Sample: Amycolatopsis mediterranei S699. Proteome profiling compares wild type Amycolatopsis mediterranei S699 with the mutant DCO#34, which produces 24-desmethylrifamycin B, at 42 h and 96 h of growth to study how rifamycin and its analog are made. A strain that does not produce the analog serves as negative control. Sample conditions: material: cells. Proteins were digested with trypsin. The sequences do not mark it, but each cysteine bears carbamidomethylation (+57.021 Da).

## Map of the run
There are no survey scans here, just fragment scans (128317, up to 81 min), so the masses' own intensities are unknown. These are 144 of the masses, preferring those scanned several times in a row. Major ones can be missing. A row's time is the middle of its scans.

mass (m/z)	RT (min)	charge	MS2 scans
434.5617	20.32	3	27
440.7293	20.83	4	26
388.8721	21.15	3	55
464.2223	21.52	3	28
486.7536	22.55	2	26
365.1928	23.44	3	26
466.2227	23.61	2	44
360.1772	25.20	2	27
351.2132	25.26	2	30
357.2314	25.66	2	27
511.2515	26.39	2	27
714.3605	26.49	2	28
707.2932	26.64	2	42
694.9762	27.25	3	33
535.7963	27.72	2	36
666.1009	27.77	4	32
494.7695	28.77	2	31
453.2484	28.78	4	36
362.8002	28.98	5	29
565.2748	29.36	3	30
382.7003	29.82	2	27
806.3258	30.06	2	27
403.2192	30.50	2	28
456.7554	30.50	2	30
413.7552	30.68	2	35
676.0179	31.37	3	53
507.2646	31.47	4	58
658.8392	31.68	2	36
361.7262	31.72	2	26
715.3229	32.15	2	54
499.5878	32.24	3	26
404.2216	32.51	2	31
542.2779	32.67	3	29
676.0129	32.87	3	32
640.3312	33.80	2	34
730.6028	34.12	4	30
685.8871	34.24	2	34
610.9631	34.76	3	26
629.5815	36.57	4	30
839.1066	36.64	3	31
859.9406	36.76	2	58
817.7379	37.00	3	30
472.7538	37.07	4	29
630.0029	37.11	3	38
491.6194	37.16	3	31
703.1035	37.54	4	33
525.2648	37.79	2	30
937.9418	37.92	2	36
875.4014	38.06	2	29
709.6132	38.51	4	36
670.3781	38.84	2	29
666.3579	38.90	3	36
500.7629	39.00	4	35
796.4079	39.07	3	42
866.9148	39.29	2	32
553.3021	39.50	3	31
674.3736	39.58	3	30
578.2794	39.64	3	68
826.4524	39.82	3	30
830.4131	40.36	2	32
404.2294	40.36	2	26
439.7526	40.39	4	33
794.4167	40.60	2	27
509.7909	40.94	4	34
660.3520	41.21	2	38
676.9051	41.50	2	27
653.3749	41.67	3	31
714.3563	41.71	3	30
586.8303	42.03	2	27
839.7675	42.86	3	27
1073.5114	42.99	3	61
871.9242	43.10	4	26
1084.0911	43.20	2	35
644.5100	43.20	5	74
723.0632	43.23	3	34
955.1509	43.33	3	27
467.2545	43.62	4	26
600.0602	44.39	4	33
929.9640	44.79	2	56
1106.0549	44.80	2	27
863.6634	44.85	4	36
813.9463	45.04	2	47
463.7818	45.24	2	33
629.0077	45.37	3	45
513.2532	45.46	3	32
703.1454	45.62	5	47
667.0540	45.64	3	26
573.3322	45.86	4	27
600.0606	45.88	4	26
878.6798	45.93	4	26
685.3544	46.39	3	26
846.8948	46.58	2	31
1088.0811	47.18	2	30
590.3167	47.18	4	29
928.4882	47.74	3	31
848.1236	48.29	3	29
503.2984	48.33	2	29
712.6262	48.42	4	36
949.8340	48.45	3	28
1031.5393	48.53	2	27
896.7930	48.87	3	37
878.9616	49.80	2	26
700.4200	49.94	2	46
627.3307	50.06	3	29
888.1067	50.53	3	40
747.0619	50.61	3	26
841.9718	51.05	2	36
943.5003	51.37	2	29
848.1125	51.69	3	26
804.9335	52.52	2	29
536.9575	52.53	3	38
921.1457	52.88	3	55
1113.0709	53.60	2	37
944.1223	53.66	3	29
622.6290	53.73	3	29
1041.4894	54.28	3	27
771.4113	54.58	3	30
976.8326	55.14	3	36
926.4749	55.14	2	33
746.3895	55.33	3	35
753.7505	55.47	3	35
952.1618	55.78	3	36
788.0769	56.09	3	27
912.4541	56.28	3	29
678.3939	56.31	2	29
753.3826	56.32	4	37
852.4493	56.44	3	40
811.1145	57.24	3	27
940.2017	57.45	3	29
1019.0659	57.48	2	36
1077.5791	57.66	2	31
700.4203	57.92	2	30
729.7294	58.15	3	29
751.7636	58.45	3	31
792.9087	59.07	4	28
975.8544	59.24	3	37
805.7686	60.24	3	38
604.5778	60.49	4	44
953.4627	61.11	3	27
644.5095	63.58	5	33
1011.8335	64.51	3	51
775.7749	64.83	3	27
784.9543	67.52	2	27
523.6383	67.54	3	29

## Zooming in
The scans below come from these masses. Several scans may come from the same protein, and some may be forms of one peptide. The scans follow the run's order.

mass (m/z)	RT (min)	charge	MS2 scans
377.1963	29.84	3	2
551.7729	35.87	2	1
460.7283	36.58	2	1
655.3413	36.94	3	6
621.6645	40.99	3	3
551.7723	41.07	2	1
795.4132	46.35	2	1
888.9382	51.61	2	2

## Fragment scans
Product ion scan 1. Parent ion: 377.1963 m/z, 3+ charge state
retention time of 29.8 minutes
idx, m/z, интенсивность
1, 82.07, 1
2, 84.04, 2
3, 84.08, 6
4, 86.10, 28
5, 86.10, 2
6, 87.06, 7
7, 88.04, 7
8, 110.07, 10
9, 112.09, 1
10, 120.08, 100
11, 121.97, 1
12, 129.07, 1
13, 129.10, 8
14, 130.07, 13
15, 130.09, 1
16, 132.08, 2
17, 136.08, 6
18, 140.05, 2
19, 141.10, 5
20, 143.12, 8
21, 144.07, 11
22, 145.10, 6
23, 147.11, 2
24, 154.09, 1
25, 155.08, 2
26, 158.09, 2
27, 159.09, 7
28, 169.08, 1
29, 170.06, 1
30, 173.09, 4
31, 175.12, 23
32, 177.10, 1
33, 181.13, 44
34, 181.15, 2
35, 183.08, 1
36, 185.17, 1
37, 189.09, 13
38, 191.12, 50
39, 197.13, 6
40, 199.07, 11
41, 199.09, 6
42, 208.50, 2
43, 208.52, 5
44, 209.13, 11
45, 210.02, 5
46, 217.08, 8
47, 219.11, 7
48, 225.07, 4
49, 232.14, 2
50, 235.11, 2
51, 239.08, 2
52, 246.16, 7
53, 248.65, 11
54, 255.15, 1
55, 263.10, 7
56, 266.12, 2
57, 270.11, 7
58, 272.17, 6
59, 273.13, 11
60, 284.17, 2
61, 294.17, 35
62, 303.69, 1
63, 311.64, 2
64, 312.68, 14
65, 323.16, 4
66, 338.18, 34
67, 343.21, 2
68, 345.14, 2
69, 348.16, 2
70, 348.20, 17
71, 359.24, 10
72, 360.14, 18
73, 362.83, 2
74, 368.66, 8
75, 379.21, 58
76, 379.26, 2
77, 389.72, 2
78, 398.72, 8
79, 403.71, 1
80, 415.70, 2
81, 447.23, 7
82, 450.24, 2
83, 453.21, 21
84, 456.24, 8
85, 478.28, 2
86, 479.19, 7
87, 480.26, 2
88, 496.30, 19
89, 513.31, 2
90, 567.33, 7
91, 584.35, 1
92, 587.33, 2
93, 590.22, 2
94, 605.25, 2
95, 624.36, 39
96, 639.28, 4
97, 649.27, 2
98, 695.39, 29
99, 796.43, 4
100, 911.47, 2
Matched peaks:
y1 +R: 175.12
y2 +A: 246.16
y3 +L: 359.24
y4 +H: 496.30
y4++: 248.65
y5 +A: 567.33
y5++: 284.17
y6 +G: 624.36
y6++: 312.68
y7 +A: 695.39
y7++: 348.20
y8 +T: 796.43
y8++: 398.72
y9 +D: 911.47
y9++: 456.24
b2 +AF: 219.11
y1-NH3: 158.09
y8-H2O++: 389.72
y9-H2O++: 447.23
a2: 191.12
int(AG): 129.07
int(TA-CO): 145.10
int(TA-H2O): 155.08
int(TA): 173.09
int(DT-CO): 189.09
int(DT-H2O): 199.07
int(DT): 217.08
int(FD-CO): 235.11
int(FD): 263.10
int(GAH): 266.12
int(DTAG): 345.14
int(GAHL): 379.21
imm L/I: 86.10
imm D: 88.04
imm H: 110.07
imm R-NH3: 112.09
imm F: 120.08
Top hit: AFDTAGAHLAR, 99%
Source protein: Methionine--tRNA ligase (metG, A0A9R0P668)

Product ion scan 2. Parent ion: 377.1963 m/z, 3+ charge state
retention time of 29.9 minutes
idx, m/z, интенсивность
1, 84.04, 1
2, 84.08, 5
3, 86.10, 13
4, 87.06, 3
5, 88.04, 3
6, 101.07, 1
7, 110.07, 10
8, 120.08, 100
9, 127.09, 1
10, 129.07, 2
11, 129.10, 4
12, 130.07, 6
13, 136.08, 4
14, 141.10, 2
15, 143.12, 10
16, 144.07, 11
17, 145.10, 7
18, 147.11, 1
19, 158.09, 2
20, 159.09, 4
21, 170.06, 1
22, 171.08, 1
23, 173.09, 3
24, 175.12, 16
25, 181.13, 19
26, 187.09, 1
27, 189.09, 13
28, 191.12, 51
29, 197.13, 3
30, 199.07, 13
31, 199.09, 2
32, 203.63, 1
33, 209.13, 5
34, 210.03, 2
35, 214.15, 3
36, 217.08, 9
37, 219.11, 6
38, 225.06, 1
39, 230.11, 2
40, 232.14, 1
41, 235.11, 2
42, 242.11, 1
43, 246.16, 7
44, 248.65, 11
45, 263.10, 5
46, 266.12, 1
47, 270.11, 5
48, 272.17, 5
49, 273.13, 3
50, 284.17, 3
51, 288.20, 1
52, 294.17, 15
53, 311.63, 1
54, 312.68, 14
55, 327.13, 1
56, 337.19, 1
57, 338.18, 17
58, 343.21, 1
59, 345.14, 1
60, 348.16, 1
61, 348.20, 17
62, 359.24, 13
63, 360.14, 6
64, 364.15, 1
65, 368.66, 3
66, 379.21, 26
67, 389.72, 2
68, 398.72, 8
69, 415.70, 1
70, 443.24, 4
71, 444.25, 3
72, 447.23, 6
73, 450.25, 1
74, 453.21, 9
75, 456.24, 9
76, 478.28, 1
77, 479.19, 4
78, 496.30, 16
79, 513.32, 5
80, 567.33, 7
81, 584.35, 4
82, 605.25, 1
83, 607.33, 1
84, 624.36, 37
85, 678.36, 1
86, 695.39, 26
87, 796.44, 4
Same precursor as scan 1 and at about the same time. Recurring here: that scan's y5++, y6, y6++, y7, y7++, y8, y8++ and y9++.
Matched peaks:
y1 +R: 175.12
y2 +A: 246.16
y3 +L: 359.24
y4 +H: 496.30
y4++: 248.65
y5 +A: 567.33
y5++: 284.17
y6 +G: 624.36
y6++: 312.68
y7 +A: 695.39
y7++: 348.20
y8 +T: 796.44
y8++: 398.72
y9++ +D: 456.24
b2 +AF: 219.11
y1-NH3: 158.09
y6-NH3: 607.33
y7-NH3: 678.36
y8-H2O++: 389.72
y9-H2O++: 447.23
a2: 191.12
int(AG-CO): 101.07
int(AG): 129.07
int(TA-CO): 145.10
int(TA): 173.09
int(DT-CO): 189.09
int(DT-H2O): 199.07
int(DT): 217.08
int(TAG): 230.11
int(FD-CO): 235.11
int(FD): 263.10
int(GAH): 266.12
int(DTAG): 345.14
int(FDT): 364.15
int(GAHL): 379.21
imm L/I: 86.10
imm D: 88.04
imm H: 110.07
imm F: 120.08
Top hit: AFDTAGAHLAR, 99%
Source protein: Methionine--tRNA ligase (metG, A0A9R0P668)

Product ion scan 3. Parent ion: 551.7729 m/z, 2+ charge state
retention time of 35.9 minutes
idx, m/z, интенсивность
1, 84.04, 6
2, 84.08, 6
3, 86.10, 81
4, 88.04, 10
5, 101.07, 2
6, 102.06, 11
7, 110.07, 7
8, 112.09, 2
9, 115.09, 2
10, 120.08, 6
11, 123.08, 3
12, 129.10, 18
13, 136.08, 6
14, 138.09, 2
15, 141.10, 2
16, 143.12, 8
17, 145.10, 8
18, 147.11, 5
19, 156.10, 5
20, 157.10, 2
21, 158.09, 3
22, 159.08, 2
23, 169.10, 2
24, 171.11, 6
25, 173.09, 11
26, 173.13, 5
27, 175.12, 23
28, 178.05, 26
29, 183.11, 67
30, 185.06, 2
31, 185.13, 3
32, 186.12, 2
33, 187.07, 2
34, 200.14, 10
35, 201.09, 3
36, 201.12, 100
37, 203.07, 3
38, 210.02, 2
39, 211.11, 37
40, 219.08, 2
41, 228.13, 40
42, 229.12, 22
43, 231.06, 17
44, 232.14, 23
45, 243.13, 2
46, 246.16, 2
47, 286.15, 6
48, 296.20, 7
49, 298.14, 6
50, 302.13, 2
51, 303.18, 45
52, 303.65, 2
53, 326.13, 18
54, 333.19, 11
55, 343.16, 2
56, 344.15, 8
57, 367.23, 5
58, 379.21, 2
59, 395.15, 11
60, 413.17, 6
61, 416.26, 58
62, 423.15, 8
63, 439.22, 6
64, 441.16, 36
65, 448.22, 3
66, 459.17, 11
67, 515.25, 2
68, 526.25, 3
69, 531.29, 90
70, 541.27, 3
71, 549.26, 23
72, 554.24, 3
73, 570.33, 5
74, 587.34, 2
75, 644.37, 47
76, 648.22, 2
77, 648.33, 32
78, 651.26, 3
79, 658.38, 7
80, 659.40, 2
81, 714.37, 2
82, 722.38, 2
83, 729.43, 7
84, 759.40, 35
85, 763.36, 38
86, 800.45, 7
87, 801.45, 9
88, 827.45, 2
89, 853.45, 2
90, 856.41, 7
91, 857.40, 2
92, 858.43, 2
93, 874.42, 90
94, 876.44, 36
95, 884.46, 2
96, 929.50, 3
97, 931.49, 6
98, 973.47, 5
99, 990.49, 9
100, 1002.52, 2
Matched peaks:
y1 +R: 175.12
y2 +G: 232.14
y3 +A: 303.18
y4 +I: 416.26
y5 +D: 531.29
y6 +L: 644.37
y7 +D: 759.40
y8 +D: 874.42
b2 +EV: 229.12
b3 +D: 344.15
b4 +D: 459.17
y1-NH3: 158.09
y3-NH3: 286.15
y8-H2O: 856.41
y8-NH3: 857.40
b2-H2O: 211.11
b3-H2O: 326.13
b4-H2O: 441.16
b5-H2O: 554.24
a1: 102.06
a2: 201.12
int(IA): 185.13
int(DD-CO): 203.07
int(DD): 231.06
imm E-H2O: 84.04
imm L/I: 86.10
imm D: 88.04
imm R-NH3: 112.09
Top hit: EVDDLDIAGR, 99%
Source protein: Methionine--tRNA ligase (metG, A0A9R0P668)
Probably co-isolated: LNLDVTDSAR/2 at m/z 552.29, with b2 228.13, y2 246.16, y3 333.19, y4 448.22, y5 549.26, y6 648.33, y7 763.36, y8 876.44, y9 990.49

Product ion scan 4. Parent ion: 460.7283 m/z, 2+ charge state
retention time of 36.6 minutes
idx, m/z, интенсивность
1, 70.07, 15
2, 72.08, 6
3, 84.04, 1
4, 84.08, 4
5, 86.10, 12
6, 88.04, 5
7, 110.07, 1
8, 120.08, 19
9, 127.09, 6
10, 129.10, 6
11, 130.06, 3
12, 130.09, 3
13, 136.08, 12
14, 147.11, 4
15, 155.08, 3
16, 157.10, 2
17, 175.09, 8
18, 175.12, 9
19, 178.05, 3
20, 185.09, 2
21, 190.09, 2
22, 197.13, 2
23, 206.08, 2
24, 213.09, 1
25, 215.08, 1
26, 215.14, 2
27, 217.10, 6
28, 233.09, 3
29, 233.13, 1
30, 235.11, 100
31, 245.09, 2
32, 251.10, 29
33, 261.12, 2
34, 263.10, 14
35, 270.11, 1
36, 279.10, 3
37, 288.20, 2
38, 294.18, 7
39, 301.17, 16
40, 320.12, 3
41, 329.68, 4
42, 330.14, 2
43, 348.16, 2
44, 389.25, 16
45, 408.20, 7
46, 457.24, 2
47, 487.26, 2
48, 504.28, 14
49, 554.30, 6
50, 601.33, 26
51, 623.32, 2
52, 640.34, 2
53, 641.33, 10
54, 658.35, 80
Matched peaks:
y1 +R: 175.12
y2 +L: 288.20
y3 +T: 389.25
y4 +D: 504.28
y5 +P: 601.33
y5++: 301.17
y6 +G: 658.35
y6++: 329.68
b2 +DF: 263.10
b3 +G: 320.12
y6-H2O: 640.34
y6-NH3: 641.33
b2-H2O: 245.09
a1: 88.04
a2: 235.11
int(GP-CO): 127.09
int(GP): 155.08
int(PD-CO): 185.09
int(TL-H2O): 197.13
int(PD): 213.09
int(TL): 215.14
int(GPD): 270.11
imm P: 70.07
imm L/I: 86.10
imm F: 120.08
Top hit: DFGPDTLR, 99%
Source protein: Methionine--tRNA ligase (metG, A0A9R0P668)

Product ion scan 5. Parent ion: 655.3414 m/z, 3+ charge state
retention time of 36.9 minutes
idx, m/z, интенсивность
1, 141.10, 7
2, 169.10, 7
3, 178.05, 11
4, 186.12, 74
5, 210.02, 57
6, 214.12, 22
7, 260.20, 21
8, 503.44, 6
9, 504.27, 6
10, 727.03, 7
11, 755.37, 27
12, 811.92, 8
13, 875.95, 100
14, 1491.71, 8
Matched peaks:
y2 +LK: 260.20
y4 +ED: 504.27
y14++: 755.37
y15++ +I: 811.92
y17++ +GA: 875.95
b2 +NV: 214.12
a2: 186.12
int(AP-CO): 141.10
int(AP): 169.10
Top hit: NVGAIPRPEAPTAADEDLK, 90%
Source protein: Methionine--tRNA ligase (metG, A0A9R0P668)

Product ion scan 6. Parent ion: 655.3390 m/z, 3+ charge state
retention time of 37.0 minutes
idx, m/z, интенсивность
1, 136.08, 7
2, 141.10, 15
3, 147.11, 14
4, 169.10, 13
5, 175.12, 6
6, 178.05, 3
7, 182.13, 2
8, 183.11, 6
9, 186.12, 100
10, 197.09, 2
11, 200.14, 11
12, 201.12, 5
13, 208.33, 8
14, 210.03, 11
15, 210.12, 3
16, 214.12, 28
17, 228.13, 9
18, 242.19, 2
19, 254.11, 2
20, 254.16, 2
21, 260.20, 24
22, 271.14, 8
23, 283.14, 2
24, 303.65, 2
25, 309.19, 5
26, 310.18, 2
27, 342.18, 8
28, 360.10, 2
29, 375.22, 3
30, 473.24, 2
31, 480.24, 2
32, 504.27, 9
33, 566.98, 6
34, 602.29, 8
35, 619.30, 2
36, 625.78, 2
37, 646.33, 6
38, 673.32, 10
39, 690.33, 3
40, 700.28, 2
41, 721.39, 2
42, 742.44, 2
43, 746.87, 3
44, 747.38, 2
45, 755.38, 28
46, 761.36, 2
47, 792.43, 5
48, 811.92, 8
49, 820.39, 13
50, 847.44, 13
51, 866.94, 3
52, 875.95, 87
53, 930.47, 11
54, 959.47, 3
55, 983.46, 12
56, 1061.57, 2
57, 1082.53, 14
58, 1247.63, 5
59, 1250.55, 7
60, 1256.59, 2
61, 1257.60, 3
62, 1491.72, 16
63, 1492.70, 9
Same precursor as scan 5 and at about the same time. The peaks in common include scan 5's b2, y2, y4, y14++, y15++ and y17++.
Matched peaks:
y1 +K: 147.11
y2 +L: 260.20
y3 +D: 375.22
y4 +E: 504.27
y5 +D: 619.30
y6 +A: 690.33
y9 +PTA: 959.47
y9++: 480.24
y12 +PEA: 1256.59
y14++ +PR: 755.38
y15++ +I: 811.92
y16++ +A: 847.44
y17++ +G: 875.95
b2 +NV: 214.12
b3 +G: 271.14
b4 +A: 342.18
y2-H2O: 242.19
y14-NH3++: 746.87
y17-H2O++: 866.94
b2-NH3: 197.09
b3-NH3: 254.11
a2: 186.12
int(AP-CO): 141.10
int(AP): 169.10
int(VGA): 228.13
int(PR): 254.16
int(DED): 360.10
y12 13C: 1257.60
Top hit: NVGAIPRPEAPTAADEDLK, 99%
Source protein: Methionine--tRNA ligase (metG, A0A9R0P668)

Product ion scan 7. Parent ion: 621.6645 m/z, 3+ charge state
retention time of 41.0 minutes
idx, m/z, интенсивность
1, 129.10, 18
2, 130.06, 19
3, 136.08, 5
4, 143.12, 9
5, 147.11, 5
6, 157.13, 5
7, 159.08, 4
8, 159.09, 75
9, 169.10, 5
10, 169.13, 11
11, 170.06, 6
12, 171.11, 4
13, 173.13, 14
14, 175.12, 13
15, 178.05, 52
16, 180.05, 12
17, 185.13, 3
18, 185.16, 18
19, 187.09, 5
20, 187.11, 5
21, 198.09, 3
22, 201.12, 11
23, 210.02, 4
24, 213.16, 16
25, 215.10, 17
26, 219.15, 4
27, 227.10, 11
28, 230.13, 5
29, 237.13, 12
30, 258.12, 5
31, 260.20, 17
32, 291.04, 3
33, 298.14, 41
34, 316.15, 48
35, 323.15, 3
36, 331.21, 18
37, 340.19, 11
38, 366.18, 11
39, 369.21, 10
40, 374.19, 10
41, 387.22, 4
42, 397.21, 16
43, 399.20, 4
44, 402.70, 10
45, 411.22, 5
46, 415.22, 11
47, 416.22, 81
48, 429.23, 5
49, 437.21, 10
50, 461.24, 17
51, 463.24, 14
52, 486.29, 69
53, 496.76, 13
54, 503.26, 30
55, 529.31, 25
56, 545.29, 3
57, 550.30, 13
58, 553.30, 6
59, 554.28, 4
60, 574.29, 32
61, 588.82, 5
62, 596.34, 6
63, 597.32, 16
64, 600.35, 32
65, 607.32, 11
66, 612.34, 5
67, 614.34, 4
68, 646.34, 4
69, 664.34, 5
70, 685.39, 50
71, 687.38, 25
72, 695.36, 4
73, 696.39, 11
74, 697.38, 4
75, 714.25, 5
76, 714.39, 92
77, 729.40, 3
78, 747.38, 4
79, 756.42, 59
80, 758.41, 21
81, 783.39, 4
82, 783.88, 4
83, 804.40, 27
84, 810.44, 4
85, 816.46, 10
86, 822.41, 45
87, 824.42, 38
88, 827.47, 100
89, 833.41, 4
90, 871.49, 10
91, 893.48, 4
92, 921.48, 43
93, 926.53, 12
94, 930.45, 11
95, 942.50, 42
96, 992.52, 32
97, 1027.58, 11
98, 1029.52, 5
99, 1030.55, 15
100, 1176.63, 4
Matched peaks:
y1 +K: 147.11
y2 +L: 260.20
y4 +PE: 486.29
y5 +Q: 614.34
y6 +A: 685.39
y7 +A: 756.42
y8 +W: 942.50
b2 +VH: 237.13
b3 +E: 366.18
b4 +A: 437.21
b5 +L: 550.30
b6 +G: 607.32
b7 +G: 664.34
b9 +TG: 822.41
b10 +V: 921.48
b10++: 461.24
b11++ +W: 554.28
y1-H2O: 129.10
y5-H2O: 596.34
y5-NH3: 597.32
y8-NH3++: 463.24
b8-H2O: 747.38
b8-H2O++: 374.19
b9-H2O: 804.40
b9-H2O++: 402.70
a10: 893.48
int(PEL): 340.19
imm W: 159.09
Top hit: VHEALGGTGVWAAQPELK, 99%
Source protein: Methionine--tRNA ligase (metG, A0A9R0P668)
Probably co-isolated: VDTVLNALPGSR/2 at m/z 621.35, with y1 175.12, b2 215.10, b3 316.15, b4 415.22, y4 416.22, y5 529.31, y6 600.35, y7 714.39, y8 827.47

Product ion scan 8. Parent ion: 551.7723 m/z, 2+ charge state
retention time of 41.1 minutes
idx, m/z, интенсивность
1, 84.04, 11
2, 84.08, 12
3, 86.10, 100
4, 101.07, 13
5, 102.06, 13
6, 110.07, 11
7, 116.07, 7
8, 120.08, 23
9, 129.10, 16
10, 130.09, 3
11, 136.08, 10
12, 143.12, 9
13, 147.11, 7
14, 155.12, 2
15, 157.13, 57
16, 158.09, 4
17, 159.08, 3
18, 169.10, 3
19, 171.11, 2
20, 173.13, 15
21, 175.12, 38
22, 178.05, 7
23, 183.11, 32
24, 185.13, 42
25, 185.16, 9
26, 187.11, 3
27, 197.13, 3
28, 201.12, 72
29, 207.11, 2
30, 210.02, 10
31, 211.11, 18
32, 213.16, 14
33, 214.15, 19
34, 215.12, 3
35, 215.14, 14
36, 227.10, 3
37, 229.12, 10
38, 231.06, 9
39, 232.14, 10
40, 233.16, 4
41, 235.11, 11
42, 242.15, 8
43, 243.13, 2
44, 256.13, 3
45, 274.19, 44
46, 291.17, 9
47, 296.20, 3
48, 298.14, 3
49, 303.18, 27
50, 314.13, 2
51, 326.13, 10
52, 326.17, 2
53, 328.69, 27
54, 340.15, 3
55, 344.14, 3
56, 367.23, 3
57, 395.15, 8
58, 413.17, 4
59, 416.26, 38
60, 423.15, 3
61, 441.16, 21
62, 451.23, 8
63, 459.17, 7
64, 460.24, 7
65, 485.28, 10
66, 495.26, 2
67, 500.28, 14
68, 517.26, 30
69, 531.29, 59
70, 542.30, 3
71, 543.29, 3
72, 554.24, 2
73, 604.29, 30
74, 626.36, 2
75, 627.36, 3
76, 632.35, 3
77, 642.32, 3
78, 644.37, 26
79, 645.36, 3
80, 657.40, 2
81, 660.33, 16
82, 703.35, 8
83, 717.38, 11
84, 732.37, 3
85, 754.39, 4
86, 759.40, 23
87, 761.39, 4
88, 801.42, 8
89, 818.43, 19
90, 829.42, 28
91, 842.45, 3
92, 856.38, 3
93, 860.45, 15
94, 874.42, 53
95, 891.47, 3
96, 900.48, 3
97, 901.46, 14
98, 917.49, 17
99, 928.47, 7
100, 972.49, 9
The same precursor as scan 3, but 5 min later. Shared peaks include that scan's y1, y2, y3, y4, y5, y6, y7 and y8.
Matched peaks:
y1 +R: 175.12
y2 +G: 232.14
y3 +A: 303.18
y4 +I: 416.26
y5 +D: 531.29
y6 +L: 644.37
y7 +D: 759.40
y8 +D: 874.42
b2 +EV: 229.12
b3 +D: 344.14
b4 +D: 459.17
y1-NH3: 158.09
y2-NH3: 215.12
y6-H2O: 626.36
b2-H2O: 211.11
b3-H2O: 326.13
b4-H2O: 441.16
b5-H2O: 554.24
a1: 102.06
a2: 201.12
int(IA-CO): 157.13
int(IA): 185.13
int(DD): 231.06
int(IAG): 242.15
imm E-H2O: 84.04
imm L/I: 86.10
Top hit: EVDDLDIAGR, 99%
Source protein: Methionine--tRNA ligase (metG, A0A9R0P668)

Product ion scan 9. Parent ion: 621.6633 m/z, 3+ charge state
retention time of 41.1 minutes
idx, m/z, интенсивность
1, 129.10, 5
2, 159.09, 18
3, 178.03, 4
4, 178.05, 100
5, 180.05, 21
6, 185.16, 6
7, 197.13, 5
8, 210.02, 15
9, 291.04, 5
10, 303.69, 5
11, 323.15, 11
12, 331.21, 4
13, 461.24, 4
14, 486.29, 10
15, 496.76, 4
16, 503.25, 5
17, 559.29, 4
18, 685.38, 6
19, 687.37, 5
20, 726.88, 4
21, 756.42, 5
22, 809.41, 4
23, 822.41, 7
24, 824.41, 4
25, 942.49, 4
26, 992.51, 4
Same precursor as scan 7 and at about the same time. The peaks in common include that scan's b9, b10++, y4, y6, y7 and y8.
Matched peaks:
y4: 486.29
y6 +AQ: 685.38
y7 +A: 756.42
y8 +W: 942.49
b9: 822.41
b10++ +V: 461.24
y1-H2O: 129.10
imm W: 159.09
Top hit: VHEALGGTGVWAAQPELK, 90%
Source protein: Methionine--tRNA ligase (metG, A0A9R0P668)

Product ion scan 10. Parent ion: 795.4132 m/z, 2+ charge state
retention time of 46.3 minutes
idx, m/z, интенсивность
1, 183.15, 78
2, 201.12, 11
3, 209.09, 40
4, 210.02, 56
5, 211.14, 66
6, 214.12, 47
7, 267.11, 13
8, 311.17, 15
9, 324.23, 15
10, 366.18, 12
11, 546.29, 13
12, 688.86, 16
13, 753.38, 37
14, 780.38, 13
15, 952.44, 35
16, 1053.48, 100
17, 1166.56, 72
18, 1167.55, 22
Matched peaks:
y5: 546.29
y7 +YA: 780.38
y9 +GD: 952.44
y10 +T: 1053.48
y11 +L: 1166.56
y13++ +PI: 688.86
b2 +VN: 214.12
b3 +P: 311.17
y2-NH3: 201.12
int(PI-CO): 183.15
int(PI): 211.14
int(PIL): 324.23
Top hit: VNPILTGDYAAEQAK, 99%
Source protein: Methionine--tRNA ligase (metG, A0A9R0P668)

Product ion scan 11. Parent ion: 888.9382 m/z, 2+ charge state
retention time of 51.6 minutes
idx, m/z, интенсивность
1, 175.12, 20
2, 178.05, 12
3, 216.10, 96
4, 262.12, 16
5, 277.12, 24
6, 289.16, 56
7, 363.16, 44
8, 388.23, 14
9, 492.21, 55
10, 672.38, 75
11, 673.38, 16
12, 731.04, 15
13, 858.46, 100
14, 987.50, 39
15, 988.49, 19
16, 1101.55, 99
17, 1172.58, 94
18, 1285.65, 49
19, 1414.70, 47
Matched peaks:
y1 +R: 175.12
y2 +N: 289.16
y3 +V: 388.23
y6 +GNL: 672.38
y7 +W: 858.46
y8 +E: 987.50
y9 +N: 1101.55
y10 +A: 1172.58
y11 +L: 1285.65
y12 +E: 1414.70
b2 +TN: 216.10
b3 +F: 363.16
b4 +E: 492.21
int(NF): 262.12
int(FE): 277.12
Top hit: TNFELANEWGNLVNR, 99%
Source protein: Methionine--tRNA ligase (metG, A0A9R0P668)

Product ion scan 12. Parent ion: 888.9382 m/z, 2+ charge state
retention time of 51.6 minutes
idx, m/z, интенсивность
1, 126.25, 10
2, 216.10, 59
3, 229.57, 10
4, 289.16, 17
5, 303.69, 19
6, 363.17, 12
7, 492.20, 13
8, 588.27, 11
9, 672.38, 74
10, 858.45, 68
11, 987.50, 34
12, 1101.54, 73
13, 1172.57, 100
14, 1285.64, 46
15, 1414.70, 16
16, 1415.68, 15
Same precursor as scan 11 and at about the same time. Shared peaks include that scan's y2, y6, y7, y8, y9, y10, y11 and y12.
Matched peaks:
y2 +NR: 289.16
y6: 672.38
y7 +W: 858.45
y8 +E: 987.50
y9 +N: 1101.54
y10 +A: 1172.57
y11 +L: 1285.64
y12 +E: 1414.70
b2 +TN: 216.10
b3 +F: 363.17
b4 +E: 492.20
b5-NH3: 588.27
Top hit: TNFELANEWGNLVNR, 99%
Source protein: Methionine--tRNA ligase (metG, A0A9R0P668)

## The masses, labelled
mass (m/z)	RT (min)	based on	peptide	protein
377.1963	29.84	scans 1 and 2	AFDTAGAHLAR	metG
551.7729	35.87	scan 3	EVDDLDIAGR	metG
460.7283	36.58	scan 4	DFGPDTLR	metG
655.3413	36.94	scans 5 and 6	NVGAIPRPEAPTAADEDLK	metG
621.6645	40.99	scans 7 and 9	VHEALGGTGVWAAQPELK	metG
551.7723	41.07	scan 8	EVDDLDIAGR	metG
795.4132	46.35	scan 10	VNPILTGDYAAEQAK	metG
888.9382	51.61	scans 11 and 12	TNFELANEWGNLVNR	metG

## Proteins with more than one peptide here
- Scans 1, 2, 3, 4, 5, 6, 7, 8, 9, 10, 11 and 12: 7 peptides of Methionine--tRNA ligase (metG, A0A9R0P668). These scans cover residues 365-372, 396-410, 418-436, 442-452 and 517-559 of its 598 residues.